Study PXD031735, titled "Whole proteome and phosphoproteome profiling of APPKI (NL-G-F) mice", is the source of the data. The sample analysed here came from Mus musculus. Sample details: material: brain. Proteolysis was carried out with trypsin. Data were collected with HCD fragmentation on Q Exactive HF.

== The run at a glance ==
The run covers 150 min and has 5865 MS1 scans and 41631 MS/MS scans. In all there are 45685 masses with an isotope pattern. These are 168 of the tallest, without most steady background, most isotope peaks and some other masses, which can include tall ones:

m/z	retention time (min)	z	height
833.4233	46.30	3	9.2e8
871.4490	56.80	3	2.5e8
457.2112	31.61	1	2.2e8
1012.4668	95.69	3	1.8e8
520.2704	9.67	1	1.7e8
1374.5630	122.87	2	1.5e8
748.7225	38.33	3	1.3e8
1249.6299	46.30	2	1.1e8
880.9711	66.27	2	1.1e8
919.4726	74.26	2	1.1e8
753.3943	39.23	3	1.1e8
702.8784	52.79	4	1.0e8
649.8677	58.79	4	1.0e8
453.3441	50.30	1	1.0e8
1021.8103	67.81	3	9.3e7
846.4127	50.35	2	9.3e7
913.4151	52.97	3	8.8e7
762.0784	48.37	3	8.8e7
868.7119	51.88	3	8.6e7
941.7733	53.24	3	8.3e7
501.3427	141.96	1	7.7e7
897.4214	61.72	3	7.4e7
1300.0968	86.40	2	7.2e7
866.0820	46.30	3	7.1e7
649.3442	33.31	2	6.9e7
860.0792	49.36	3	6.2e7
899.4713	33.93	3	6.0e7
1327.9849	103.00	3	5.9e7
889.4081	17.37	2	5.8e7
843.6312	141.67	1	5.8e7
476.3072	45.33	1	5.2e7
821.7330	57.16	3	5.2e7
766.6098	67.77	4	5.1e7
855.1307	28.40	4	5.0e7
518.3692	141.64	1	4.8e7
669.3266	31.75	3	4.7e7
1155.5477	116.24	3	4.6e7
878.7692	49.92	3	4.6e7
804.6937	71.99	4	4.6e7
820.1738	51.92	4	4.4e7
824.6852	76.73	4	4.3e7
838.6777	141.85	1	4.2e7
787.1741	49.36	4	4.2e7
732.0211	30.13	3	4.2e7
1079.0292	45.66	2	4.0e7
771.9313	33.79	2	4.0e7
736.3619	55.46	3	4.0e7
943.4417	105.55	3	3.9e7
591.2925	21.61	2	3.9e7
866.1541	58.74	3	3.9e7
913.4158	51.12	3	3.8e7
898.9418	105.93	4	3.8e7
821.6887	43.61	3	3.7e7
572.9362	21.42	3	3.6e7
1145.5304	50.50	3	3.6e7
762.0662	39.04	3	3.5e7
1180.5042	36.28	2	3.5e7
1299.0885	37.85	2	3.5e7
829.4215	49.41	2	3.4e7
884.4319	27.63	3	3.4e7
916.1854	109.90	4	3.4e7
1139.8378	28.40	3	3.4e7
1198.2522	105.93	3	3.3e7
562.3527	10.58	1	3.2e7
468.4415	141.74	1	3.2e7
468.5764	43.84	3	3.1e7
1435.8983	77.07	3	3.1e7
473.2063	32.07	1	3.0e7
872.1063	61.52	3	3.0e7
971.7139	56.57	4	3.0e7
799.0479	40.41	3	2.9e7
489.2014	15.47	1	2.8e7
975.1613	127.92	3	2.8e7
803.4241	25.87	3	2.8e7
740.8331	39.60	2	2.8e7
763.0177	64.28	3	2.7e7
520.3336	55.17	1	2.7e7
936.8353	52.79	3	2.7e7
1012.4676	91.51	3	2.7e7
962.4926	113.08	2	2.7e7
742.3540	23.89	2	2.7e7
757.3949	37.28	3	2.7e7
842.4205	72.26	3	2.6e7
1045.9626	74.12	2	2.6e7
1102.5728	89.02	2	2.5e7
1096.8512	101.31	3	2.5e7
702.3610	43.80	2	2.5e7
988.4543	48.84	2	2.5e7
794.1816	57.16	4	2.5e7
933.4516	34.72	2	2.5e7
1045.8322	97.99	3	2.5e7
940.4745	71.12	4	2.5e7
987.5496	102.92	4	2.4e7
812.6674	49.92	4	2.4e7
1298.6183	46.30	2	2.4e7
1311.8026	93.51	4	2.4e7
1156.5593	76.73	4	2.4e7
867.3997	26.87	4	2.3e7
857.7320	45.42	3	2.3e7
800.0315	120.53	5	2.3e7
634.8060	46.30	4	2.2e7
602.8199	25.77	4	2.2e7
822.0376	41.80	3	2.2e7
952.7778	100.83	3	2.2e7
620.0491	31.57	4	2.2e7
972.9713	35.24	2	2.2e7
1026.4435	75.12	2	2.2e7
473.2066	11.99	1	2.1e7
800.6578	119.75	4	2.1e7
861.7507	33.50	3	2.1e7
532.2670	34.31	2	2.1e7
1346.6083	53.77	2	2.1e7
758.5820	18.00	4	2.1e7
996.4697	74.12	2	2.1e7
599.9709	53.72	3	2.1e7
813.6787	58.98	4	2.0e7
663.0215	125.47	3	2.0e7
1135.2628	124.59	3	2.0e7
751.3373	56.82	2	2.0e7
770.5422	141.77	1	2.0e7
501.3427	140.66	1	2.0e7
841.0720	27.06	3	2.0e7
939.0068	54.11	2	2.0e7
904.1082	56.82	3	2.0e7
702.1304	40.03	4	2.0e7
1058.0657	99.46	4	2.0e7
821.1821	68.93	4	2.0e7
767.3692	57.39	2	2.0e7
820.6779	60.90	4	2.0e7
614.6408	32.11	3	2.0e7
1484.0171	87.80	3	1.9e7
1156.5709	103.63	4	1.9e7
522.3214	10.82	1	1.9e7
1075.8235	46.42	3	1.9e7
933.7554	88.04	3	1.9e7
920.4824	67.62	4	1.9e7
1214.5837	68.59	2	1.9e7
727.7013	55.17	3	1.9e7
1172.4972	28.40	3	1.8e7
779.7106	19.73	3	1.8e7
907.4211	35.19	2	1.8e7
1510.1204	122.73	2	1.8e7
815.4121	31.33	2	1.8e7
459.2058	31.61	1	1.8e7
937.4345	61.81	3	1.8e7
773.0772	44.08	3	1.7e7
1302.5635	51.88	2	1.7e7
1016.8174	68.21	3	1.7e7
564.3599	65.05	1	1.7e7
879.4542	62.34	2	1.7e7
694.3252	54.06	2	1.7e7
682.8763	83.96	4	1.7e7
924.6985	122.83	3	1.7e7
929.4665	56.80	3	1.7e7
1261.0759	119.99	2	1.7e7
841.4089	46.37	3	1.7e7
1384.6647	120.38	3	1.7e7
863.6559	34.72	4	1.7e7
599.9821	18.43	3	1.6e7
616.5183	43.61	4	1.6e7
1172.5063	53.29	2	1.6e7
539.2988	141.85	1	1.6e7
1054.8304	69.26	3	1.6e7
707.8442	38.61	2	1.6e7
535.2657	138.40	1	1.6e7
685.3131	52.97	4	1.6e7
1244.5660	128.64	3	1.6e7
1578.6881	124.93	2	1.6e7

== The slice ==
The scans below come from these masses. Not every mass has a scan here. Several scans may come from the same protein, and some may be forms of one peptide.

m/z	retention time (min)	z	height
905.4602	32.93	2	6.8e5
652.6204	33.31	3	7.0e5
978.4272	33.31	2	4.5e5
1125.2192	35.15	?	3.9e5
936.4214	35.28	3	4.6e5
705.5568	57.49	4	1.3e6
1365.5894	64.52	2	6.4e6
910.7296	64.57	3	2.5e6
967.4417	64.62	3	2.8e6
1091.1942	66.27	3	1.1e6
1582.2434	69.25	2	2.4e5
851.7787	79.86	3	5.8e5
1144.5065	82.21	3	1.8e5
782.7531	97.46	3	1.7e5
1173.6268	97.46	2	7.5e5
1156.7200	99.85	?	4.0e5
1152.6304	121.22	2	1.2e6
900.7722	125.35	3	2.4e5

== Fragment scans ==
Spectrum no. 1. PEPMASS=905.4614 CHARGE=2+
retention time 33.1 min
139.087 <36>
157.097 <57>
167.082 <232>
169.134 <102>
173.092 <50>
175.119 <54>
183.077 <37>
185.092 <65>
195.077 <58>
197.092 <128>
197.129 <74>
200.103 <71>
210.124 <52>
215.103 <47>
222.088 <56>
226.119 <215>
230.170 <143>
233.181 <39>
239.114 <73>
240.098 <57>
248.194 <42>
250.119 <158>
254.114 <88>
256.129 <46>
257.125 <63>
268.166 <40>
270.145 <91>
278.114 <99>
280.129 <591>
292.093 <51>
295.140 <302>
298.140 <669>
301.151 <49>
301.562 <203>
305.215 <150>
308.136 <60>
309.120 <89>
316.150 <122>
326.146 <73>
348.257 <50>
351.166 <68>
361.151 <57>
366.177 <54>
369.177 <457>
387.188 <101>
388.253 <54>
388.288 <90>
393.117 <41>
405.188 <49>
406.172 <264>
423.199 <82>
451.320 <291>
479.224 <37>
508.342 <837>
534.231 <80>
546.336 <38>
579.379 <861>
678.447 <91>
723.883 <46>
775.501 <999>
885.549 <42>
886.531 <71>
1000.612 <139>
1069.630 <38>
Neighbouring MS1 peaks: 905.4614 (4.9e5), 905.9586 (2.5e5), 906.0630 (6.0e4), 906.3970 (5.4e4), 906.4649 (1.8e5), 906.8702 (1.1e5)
Identified fragments: 169.134 = internal-PV-CO | 173.092 = internal-TA | 197.092 = b2-H2O | 197.129 = internal-PV | 200.103 = internal-AQ | 215.103 = b2 | 226.119 = internal-PQ | 257.125 = internal-QQ | 268.166 = internal-PVA | 298.140 = b3-H2O | 301.151 = internal-TAQ | 305.215 = whole tag | 316.150 = b3 | 369.177 = b4-H2O | 387.188 = b4 | 393.117 = internal-QS[Phospho]P | 451.320 = y1 | 508.342 = y2 | 579.379 = y3 | 678.447 = y4 | 775.501 = y5 | 886.531 = y6-NH3 | 1000.612 = y7 | 1069.630 = y8-H3PO4
Candidate: [Acetyl]-ATTAQQS[Phospho]PQPVAGK[TMTpro] [99%]

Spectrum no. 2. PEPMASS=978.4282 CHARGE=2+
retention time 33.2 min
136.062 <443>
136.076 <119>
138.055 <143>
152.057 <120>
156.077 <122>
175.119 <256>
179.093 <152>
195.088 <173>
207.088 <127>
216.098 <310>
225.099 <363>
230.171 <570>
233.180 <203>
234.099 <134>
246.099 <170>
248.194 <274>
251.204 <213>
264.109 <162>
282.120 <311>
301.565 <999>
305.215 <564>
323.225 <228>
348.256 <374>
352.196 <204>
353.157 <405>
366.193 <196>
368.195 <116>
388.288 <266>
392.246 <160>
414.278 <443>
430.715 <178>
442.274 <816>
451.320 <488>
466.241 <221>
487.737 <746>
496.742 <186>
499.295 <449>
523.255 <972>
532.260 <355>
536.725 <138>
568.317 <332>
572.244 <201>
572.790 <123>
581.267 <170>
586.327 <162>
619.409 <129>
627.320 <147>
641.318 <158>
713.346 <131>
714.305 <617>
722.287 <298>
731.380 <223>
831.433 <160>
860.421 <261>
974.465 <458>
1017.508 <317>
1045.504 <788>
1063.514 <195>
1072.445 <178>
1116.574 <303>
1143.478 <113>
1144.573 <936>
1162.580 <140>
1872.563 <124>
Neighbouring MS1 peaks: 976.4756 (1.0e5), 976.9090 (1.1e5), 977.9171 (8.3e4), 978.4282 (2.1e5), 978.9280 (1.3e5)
Identified fragments: 136.076 = immonium Y | 216.098 = internal-SGA | 264.109 = internal-HSG-H2O | 282.120 = internal-HSG | 305.215 = whole tag | 353.157 = internal-HSGA | 414.278 = a1 | 442.274 = b1 | 499.295 = b2 | 523.255 = b7-H3PO4^2+ | 568.317 = b3-H3PO4 | 572.244 = b7^2+ | 572.790 = b8-H3PO4^2+ | 641.318 = b9-H3PO4^2+ | 713.346 = b11-H3PO4^2+ | 714.305 = y7 | 731.380 = b4-H3PO4 | 860.421 = b5-H3PO4 | 974.465 = b6-H3PO4 | 1045.504 = b7-H3PO4 | 1072.445 = b6 | 1143.478 = b7 | 1144.573 = b8-H3PO4
Candidate: [TMTpro]-HGS[Phospho]YENAVHSGALDD [99%]

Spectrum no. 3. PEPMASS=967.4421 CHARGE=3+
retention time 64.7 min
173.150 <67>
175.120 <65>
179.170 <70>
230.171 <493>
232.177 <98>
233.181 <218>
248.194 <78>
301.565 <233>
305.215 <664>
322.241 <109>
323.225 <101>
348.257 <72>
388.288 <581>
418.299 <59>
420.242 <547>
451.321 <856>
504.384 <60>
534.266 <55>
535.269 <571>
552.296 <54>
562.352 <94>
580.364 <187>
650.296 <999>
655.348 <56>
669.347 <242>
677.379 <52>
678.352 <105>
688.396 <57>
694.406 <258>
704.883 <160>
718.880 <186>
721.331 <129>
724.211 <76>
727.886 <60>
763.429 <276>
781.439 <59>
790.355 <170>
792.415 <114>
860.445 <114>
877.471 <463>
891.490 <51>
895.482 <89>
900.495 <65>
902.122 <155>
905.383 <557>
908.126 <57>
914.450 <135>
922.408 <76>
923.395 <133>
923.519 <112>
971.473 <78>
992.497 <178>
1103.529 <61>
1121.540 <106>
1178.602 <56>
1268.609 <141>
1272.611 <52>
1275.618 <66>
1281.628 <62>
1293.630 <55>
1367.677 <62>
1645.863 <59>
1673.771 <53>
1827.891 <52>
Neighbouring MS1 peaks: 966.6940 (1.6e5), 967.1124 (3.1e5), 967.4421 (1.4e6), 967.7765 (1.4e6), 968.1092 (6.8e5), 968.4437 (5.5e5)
Identified fragments: 305.215 = whole tag | 420.242 = b1 | 451.321 = y1 | 535.269 = b2 | 562.352 = y2-H2O | 580.364 = y2 | 650.296 = b3 | 669.347 = b7-H3PO4^2+ | 677.379 = y3-NH3 | 694.406 = y3 | 718.880 = b8-H3PO4^2+ | 721.331 = b4 | 763.429 = y4-H3PO4 | 790.355 = b5-H3PO4 | 792.415 = b9-H3PO4^2+ | 877.471 = y5-H3PO4 | 900.495 = y10-H3PO4^2+ | 905.383 = b6-H3PO4 | 914.450 = b11-H3PO4^2+ | 971.473 = b12-H3PO4^2+ | 992.497 = y6-H3PO4 | 1121.540 = y7-H3PO4 | 1268.609 = y8-H3PO4 | 1367.677 = y9-H3PO4 | 1827.891 = b11-H3PO4
Candidate: [TMTpro]-DDDAS[Phospho]DK[TMTpro]VFEDNS[Phospho]NEK[TMTpro] [99%]

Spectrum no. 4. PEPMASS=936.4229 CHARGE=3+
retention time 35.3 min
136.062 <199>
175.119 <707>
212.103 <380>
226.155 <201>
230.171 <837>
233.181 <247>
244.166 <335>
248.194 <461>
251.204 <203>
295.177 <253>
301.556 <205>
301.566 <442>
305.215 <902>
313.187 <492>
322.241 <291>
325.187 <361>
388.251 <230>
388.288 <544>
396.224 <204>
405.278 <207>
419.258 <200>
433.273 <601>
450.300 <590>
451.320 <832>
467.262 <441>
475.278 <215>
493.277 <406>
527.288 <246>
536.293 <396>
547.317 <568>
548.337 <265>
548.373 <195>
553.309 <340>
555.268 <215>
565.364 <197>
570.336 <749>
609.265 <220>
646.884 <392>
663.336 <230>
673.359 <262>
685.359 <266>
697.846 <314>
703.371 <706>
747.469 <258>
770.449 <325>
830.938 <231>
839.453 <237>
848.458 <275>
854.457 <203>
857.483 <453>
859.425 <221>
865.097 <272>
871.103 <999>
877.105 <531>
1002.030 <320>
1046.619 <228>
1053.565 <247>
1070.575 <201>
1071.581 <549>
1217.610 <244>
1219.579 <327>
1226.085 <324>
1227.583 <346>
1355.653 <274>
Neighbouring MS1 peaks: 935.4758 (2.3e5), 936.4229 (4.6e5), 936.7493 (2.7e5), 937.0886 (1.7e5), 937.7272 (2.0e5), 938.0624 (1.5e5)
Identified fragments: 175.119 = y1 | 305.215 = whole tag | 419.258 = b1 | 553.309 = y5-NH3 | 570.336 = y5 | 663.336 = b10-H3PO4^2+ | 770.449 = y7 | 857.483 = y8 | 1217.610 = y12
Candidate: [TMTpro]-NT[Phospho]QGGHSRNSS[Phospho]GSSESSLPNLAR [35%]; alternatively [TMTpro]-NTQGGHSRNS[Phospho]S[Phospho]GSSESSLPNLAR [20%]; alternatively [TMTpro]-NTQGGHS[Phospho]RNSS[Phospho]GSSESSLPNLAR [20%]

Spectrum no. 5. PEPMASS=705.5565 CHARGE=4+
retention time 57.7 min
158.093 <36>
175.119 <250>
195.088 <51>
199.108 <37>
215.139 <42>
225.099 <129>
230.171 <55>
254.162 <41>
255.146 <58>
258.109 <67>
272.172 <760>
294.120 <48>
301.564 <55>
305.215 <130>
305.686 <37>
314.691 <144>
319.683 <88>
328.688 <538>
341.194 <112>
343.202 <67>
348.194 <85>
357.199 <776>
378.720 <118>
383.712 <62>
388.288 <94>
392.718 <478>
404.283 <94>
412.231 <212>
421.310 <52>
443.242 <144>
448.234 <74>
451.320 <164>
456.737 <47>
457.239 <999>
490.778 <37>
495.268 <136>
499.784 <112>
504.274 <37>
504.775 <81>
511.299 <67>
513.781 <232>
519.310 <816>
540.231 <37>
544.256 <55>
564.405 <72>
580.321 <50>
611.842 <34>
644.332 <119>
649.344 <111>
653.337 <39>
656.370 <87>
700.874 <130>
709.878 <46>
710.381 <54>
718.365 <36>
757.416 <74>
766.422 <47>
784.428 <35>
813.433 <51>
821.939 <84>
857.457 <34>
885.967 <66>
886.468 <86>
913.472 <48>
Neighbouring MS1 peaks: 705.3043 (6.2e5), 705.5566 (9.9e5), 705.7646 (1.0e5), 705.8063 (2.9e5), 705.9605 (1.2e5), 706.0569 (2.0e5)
Identified fragments: none
Candidate: unknown

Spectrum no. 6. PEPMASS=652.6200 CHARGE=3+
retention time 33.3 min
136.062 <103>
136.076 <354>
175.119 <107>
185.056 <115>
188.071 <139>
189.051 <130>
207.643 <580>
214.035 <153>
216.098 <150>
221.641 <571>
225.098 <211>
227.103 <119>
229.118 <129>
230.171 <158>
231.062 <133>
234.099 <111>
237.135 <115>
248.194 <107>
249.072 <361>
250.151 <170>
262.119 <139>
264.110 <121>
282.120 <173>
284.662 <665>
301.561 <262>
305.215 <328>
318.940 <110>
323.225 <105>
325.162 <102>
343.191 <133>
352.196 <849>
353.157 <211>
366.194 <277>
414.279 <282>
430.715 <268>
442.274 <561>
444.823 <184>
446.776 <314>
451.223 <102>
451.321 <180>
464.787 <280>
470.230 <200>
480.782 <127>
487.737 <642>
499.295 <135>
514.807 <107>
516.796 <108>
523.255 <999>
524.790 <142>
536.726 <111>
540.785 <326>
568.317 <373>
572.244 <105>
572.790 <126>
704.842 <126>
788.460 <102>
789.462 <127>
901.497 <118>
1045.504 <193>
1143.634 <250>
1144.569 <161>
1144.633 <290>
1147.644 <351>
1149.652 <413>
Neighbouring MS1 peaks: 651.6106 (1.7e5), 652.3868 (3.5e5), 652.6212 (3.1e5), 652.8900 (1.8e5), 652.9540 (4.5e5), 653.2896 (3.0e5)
Same neutral mass as scan 2, at another charge and at about the same time. The peaks in common include scan 2's b1, b2 and b7^2+.
Identified fragments: 136.076 = immonium Y | 216.098 = internal-SGA | 221.641 = b1^2+ | 225.098 = internal-HS | 229.118 = internal-LD | 231.062 = y2-H2O | 237.135 = internal-VH | 249.072 = y2 | 250.151 = b2^2+ | 264.110 = internal-HSG-H2O | 282.120 = internal-HSG | 284.662 = b3-H3PO4^2+ | 305.215 = whole tag | 353.157 = internal-HSGA | 366.194 = b4-H3PO4^2+ | 414.279 = a1 | 430.715 = b5-H3PO4^2+ | 442.274 = b1 | 487.737 = b6-H3PO4^2+ | 499.295 = b2 | 523.255 = b7-H3PO4^2+ | 536.726 = b6^2+ | 568.317 = b3-H3PO4 | 572.244 = b7^2+ | 572.790 = b8-H3PO4^2+ | 1045.504 = b7-H3PO4 | 1144.569 = b8-H3PO4
Candidate: [TMTpro]-HGS[Phospho]YENAVHSGALDD [98%]

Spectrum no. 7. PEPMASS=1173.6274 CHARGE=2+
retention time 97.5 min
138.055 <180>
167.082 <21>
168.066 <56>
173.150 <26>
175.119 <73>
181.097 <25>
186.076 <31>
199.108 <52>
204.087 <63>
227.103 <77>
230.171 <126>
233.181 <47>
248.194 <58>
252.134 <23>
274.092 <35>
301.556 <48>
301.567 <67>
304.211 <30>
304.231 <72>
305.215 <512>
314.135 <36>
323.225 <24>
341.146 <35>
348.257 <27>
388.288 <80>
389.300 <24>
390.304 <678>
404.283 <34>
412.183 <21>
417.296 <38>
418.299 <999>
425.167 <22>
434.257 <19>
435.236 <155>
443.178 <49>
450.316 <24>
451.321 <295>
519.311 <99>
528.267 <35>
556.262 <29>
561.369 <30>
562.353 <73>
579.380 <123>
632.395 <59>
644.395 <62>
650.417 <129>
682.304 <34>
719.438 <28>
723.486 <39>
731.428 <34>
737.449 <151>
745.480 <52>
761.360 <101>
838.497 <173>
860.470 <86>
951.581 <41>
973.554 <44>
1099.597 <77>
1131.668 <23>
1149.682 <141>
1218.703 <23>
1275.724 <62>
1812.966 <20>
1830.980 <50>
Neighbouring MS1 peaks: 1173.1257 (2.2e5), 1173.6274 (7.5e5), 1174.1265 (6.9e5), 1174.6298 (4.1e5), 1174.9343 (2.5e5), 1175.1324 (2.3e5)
Identified fragments: 181.097 = internal-PT-H2O | 199.108 = internal-PT | 227.103 = internal-PE | 305.215 = whole tag | 314.135 = internal-PES | 390.304 = a1 | 418.299 = b1 | 443.178 = internal-PESE | 451.321 = y1 | 556.262 = internal-PESEL | 561.369 = y2-H2O | 562.353 = y2-NH3 | 579.380 = y2 | 644.395 = b3 | 650.417 = y3 | 719.438 = y4-H2O | 731.428 = b4 | 737.449 = y4 | 838.497 = y5 | 860.470 = b5 | 951.581 = y6 | 973.554 = b6 | 1099.597 = b8-H3PO4 | 1131.668 = y8-H2O | 1149.682 = y8 | 1218.703 = y9-H3PO4 | 1275.724 = y10-H3PO4 | 1830.980 = y15-H3PO4
Candidate: [TMTpro]-IPESELGS[Phospho]PTLTSAQK[TMTpro] [99%]

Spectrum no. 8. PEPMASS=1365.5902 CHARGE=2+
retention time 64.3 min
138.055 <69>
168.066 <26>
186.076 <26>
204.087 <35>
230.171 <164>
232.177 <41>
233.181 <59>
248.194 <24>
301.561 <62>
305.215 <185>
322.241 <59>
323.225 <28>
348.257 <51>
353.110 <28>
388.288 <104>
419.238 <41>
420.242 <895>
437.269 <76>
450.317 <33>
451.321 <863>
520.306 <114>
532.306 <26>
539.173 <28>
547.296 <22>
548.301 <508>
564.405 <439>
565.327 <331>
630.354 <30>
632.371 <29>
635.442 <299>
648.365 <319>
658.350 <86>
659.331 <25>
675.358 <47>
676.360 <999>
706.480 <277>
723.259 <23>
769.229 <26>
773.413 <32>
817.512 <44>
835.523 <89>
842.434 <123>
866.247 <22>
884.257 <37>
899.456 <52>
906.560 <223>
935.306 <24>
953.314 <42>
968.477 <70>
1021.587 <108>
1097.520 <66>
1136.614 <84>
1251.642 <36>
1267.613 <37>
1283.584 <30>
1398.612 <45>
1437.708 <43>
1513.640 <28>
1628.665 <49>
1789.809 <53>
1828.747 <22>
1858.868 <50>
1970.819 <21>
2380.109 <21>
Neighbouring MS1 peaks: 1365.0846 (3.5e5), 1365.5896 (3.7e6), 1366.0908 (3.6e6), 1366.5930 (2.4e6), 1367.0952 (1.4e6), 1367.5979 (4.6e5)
Identified fragments: 305.215 = whole tag | 420.242 = b1 | 451.321 = y1 | 520.306 = a2 | 548.301 = b2 | 564.405 = y2 | 635.442 = y3 | 648.365 = a3 | 658.350 = b3-H2O | 659.331 = b3-NH3 | 676.360 = b3 | 706.480 = y4 | 773.413 = b4 | 817.512 = y5-H2O | 835.523 = y5 | 842.434 = b5-H3PO4 | 899.456 = b6-H3PO4 | 906.560 = y6 | 1021.587 = y7 | 1136.614 = y8 | 1251.642 = y9 | 1437.708 = y11
Candidate: [TMTpro]-DQQPS[Phospho]GS[Phospho]EGEDDDAEAALK[TMTpro] [99%]

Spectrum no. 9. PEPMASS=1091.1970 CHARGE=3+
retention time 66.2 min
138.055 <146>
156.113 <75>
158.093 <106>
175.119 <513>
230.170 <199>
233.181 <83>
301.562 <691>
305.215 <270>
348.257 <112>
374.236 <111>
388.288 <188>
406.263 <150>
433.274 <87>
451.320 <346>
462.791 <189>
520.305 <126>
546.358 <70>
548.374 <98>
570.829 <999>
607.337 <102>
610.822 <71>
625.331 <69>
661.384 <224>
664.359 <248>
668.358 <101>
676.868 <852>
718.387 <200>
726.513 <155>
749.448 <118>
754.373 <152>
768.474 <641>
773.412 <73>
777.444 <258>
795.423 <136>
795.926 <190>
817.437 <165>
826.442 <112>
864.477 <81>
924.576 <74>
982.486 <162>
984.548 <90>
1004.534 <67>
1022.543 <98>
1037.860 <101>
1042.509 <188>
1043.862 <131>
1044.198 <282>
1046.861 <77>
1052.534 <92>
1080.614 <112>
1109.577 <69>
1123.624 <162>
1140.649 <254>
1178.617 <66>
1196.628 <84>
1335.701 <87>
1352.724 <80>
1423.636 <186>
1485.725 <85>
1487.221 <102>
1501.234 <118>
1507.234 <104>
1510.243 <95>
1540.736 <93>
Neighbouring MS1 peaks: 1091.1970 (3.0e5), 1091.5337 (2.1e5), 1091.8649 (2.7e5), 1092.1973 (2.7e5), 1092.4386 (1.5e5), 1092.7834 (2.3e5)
Identified fragments: 158.093 = y1-NH3 | 175.119 = y1 | 305.215 = whole tag | 406.263 = b1 | 462.791 = y8^2+ | 520.305 = b2 | 570.829 = y10^2+ | 607.337 = b3 | 664.359 = b4 | 668.358 = y12-NH3^2+ | 676.868 = y12^2+ | 718.387 = y13-H3PO4^2+ | 749.448 = a5 | 768.474 = y7 | 777.444 = b5 | 817.437 = y15-H3PO4^2+ | 864.477 = b6 | 924.576 = y8 | 1004.534 = b8-H2O | 1022.543 = b8 | 1109.577 = b9 | 1123.624 = y10-NH3 | 1140.649 = y10 | 1335.701 = y12-NH3 | 1352.724 = y12 | 1540.736 = b14
Candidate: [TMTpro]-TNSGISSASGGSTEPTT[Phospho]PDSERPAQALLR [95%]

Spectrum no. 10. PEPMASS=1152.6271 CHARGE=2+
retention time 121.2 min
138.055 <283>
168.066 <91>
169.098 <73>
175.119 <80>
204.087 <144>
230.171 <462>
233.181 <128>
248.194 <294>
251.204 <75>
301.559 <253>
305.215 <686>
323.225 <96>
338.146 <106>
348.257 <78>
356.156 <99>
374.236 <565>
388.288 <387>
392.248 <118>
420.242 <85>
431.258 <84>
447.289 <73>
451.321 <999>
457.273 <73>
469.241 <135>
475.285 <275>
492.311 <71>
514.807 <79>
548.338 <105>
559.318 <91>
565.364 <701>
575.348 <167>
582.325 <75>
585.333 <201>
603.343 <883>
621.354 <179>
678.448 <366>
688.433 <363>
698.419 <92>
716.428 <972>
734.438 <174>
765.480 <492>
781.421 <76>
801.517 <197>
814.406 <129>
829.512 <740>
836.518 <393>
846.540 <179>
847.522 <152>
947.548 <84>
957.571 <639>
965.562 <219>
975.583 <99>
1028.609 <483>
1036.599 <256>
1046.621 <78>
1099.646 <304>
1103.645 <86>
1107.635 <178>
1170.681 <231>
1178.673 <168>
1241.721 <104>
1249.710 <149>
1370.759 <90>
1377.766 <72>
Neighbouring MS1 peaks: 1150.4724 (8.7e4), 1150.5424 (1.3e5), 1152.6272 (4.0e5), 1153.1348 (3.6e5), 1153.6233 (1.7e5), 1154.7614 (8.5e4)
Identified fragments: 305.215 = whole tag | 451.321 = y1 | 475.285 = b2-H3PO4 | 548.338 = y2-NH3 | 565.364 = y2 | 603.343 = b3-H3PO4 | 678.448 = y3 | 716.428 = b4-H3PO4 | 765.480 = y4 | 814.406 = b4 | 829.512 = b5-H3PO4 | 836.518 = y5 | 947.548 = y6-H2O | 957.571 = b6-H3PO4 | 965.562 = y6 | 1028.609 = b7-H3PO4 | 1036.599 = y7 | 1099.646 = b8-H3PO4 | 1103.645 = prec-H3PO4^2+ | 1107.635 = y8 | 1170.681 = b9-H3PO4 | 1178.673 = y9 | 1241.721 = b10-H3PO4 | 1249.710 = y10 | 1370.759 = b11-H3PO4 | 1377.766 = y11
Candidate: [TMTpro]-S[Phospho]TQLLQAAAAEASLNK[TMTpro] [60%]; alternatively [TMTpro]-ST[Phospho]QLLQAAAAEASLNK[TMTpro] [35%]

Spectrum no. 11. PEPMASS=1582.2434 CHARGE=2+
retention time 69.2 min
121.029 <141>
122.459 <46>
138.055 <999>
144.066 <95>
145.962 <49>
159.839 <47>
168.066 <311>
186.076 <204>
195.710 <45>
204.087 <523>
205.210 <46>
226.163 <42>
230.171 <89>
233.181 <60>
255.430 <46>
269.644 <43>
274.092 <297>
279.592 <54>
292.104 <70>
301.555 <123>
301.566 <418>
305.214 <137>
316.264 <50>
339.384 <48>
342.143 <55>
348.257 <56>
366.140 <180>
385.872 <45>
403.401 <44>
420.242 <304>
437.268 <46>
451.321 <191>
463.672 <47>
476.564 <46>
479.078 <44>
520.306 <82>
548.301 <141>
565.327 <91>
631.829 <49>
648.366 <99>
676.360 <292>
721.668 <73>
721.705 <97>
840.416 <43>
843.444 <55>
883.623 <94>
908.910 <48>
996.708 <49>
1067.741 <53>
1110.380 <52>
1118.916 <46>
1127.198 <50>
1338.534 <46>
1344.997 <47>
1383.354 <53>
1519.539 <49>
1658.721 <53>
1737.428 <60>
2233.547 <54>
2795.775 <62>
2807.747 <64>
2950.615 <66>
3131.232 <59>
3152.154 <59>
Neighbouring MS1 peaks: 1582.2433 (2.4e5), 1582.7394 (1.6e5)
Identified fragments: 305.214 = whole tag | 420.242 = b1 | 451.321 = y1 | 520.306 = a2 | 548.301 = b2 | 648.366 = a3 | 676.360 = b3 | 883.623 = y2 | 996.708 = y3 | 1067.741 = y4
Candidate: [TMTpro]-DQQPS[Phospho]GS[Phospho]EGEDDDAEAALK[TMTpro]K[TMTpro] via the M+1 peak [90%]

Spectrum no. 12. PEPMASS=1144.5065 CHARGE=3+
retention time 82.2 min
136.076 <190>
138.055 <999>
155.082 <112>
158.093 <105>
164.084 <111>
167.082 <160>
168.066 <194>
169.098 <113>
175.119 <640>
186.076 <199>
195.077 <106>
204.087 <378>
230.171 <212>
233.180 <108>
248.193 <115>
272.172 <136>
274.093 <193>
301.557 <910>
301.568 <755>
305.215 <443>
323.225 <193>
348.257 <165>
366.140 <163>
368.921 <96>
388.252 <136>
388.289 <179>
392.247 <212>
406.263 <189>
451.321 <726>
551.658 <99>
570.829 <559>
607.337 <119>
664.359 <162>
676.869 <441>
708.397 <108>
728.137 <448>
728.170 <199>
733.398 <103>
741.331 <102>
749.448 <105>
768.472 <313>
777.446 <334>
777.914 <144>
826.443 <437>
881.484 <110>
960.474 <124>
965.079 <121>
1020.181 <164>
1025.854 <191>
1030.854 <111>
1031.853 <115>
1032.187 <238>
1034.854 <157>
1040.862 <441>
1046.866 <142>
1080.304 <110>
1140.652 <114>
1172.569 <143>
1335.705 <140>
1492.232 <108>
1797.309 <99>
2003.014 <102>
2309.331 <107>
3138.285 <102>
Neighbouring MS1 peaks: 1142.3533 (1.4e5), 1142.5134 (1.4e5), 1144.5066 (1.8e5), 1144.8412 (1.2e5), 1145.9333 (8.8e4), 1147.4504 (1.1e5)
Identified fragments: 158.093 = y1-NH3 | 175.119 = y1 | 305.215 = whole tag | 406.263 = b1 | 570.829 = y10^2+ | 607.337 = b3 | 664.359 = b4 | 676.869 = y12^2+ | 749.448 = a5 | 768.472 = y7 | 777.446 = b5 | 777.914 = y14^2+ | 826.443 = y15^2+ | 1140.652 = y10 | 1335.705 = y12-NH3
Candidate: [TMTpro]-TNSGIS[Phospho]S[Phospho]ASGGS[Phospho]TEPTTPDSERPAQALLR [20%]; alternatively [TMTpro]-TNSGIS[Phospho]S[Phospho]AS[Phospho]GGSTEPTTPDSERPAQALLR [15%]; alternatively [TMTpro]-TNSGIS[Phospho]SAS[Phospho]GGS[Phospho]TEPTTPDSERPAQALLR [15%]; alternatively [TMTpro]-TNSGIS[Phospho]S[Phospho]ASGGST[Phospho]EPTTPDSERPAQALLR [10%]

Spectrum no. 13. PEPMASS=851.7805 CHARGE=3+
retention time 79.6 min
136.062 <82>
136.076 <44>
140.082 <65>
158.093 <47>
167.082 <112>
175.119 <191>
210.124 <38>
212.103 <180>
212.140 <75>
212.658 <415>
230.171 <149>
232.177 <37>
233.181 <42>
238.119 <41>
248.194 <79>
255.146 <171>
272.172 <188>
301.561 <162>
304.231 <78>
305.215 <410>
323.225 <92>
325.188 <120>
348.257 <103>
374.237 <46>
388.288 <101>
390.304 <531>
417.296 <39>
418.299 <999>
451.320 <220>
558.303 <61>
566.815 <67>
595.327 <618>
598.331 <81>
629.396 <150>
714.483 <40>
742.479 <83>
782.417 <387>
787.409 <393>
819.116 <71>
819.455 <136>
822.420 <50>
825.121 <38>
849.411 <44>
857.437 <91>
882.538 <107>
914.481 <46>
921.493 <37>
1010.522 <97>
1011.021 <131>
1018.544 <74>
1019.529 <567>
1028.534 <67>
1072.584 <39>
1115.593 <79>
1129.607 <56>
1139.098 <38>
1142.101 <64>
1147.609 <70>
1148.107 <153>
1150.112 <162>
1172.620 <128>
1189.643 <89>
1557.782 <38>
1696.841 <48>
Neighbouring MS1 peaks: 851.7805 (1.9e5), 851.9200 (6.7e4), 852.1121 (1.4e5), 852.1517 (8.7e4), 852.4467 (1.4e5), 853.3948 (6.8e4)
Identified fragments: 158.093 = y1-NH3 | 175.119 = y1 | 212.103 = internal-PN | 255.146 = y2-NH3 | 272.172 = y2 | 305.215 = whole tag | 325.188 = internal-PNL | 390.304 = a1 | 418.299 = b1 | 558.303 = y11-NH3^2+ | 566.815 = y11^2+ | 595.327 = y12^2+ | 598.331 = y6 | 629.396 = b3 | 714.483 = a4 | 742.479 = b4 | 782.417 = y8 | 787.409 = y16^2+ | 819.116 = prec-H3PO4^3+ | 819.455 = prec-H3PO4^3+ isotope | 857.437 = y18-H3PO4^2+ | 882.538 = b6-H3PO4 | 921.493 = y9-NH3 | 1018.544 = y10-NH3 | 1019.529 = y21-H3PO4^2+ | 1115.593 = y11-NH3 | 1172.620 = y12-NH3 | 1189.643 = y12
Candidate: [TMTpro]-LPNLAS[Phospho]PSAEGPPRPSPGTAPR [90%]

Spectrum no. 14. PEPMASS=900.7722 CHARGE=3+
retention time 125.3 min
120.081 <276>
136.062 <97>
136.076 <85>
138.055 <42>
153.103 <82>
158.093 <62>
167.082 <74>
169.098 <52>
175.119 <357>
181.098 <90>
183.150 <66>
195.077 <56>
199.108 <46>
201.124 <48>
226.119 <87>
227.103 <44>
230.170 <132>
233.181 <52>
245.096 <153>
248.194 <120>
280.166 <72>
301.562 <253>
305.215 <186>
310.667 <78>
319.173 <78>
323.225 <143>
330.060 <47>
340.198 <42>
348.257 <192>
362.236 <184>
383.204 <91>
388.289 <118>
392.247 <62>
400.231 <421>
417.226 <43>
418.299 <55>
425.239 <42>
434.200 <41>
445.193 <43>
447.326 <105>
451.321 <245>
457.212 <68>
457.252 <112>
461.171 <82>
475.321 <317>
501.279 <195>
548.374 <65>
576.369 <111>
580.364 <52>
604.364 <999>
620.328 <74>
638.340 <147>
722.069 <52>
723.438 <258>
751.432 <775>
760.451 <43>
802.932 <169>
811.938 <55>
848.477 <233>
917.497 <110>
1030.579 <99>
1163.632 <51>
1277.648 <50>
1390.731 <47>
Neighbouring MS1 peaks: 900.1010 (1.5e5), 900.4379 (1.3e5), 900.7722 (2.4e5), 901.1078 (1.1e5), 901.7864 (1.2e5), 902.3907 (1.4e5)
Identified fragments: 120.081 = immonium F | 158.093 = y1-NH3 | 175.119 = y1 | 181.098 = internal-TP-H2O | 199.108 = internal-TP | 226.119 = internal-PQ | 305.215 = whole tag | 310.667 = y5-H2O^2+ | 362.236 = b1 | 383.204 = y3-NH3 | 400.231 = y3 | 445.193 = internal-TDLD | 447.326 = a2 | 475.321 = b2 | 501.279 = y4 | 576.369 = a3 | 604.364 = b3 | 620.328 = y5-H2O | 638.340 = y5 | 723.438 = a4 | 751.432 = b4 | 917.497 = y8-H3PO4 | 1030.579 = y9-H3PO4
Candidate: [TMTpro]-GLEFPMTDLDM[Oxidation]LS[Phospho]PIHTPQR via the M+2 peak [80%]; alternatively [TMTpro]-GLEFPMTDLDM[Oxidation]LSPIHT[Phospho]PQR via the M+2 peak [15%]

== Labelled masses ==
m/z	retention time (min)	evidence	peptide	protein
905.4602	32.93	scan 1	[Acetyl]-ATTAQQS[Phospho]PQPVAGK[TMTpro]	Thumpd1
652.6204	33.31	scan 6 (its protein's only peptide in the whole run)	[TMTpro]-HGS[Phospho]YENAVHSGALDD	Tcp1 (rests on one peptide)
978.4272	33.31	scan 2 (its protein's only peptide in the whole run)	[TMTpro]-HGS[Phospho]YENAVHSGALDD	Tcp1 (rests on one peptide)
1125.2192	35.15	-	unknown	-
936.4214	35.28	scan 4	[TMTpro]-NT[Phospho]QGGHSRNSS[Phospho]GSSESSLPNLAR (only a guess)	Aak1, if the peptide is right
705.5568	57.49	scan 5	unknown	-
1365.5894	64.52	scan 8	[TMTpro]-DQQPS[Phospho]GS[Phospho]EGEDDDAEAALK[TMTpro]	Thumpd1
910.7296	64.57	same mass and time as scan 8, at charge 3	[TMTpro]-DQQPS[Phospho]GS[Phospho]EGEDDDAEAALK[TMTpro]	Thumpd1
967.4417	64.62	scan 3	[TMTpro]-DDDAS[Phospho]DK[TMTpro]VFEDNS[Phospho]NEK[TMTpro]	Htatsf1
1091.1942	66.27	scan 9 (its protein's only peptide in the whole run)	[TMTpro]-TNSGISSASGGSTEPTT[Phospho]PDSERPAQALLR	Ralgapb (rests on one peptide)
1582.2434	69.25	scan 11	[TMTpro]-DQQPS[Phospho]GS[Phospho]EGEDDDAEAALK[TMTpro]K[TMTpro] via the M+1 peak	Thumpd1
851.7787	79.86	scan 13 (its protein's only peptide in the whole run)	[TMTpro]-LPNLAS[Phospho]PSAEGPPRPSPGTAPR	Tom1 (rests on one peptide)
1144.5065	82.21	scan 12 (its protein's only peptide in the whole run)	[TMTpro]-TNSGIS[Phospho]S[Phospho]ASGGS[Phospho]TEPTTPDSERPAQALLR (only a guess)	Ralgapb, if the peptide is right (rests on one peptide)
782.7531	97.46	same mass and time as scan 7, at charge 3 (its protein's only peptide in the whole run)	[TMTpro]-IPESELGS[Phospho]PTLTSAQK[TMTpro]	Tanc2 (rests on one peptide)
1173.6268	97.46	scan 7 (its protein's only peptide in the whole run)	[TMTpro]-IPESELGS[Phospho]PTLTSAQK[TMTpro]	Tanc2 (rests on one peptide)
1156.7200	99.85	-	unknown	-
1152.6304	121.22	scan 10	[TMTpro]-S[Phospho]TQLLQAAAAEASLNK[TMTpro] (site uncertain)	Aak1
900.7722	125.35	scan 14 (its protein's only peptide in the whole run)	[TMTpro]-GLEFPMTDLDM[Oxidation]LS[Phospho]PIHTPQR via the M+2 peak (site uncertain)	Tom1 (rests on one peptide)

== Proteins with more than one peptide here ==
- Scans 1, 8 and 11: 3 peptides of THUMP domain-containing protein 1 (Thumpd1, Q99J36). These scans cover residues 2-15 and 82-101 of its 350 residues.
- Scans 13 and 14: 2 peptides of Target of Myb1 membrane trafficking protein (Tom1, O88746). These scans cover residues 148-167 and 457-478 of its 492 residues.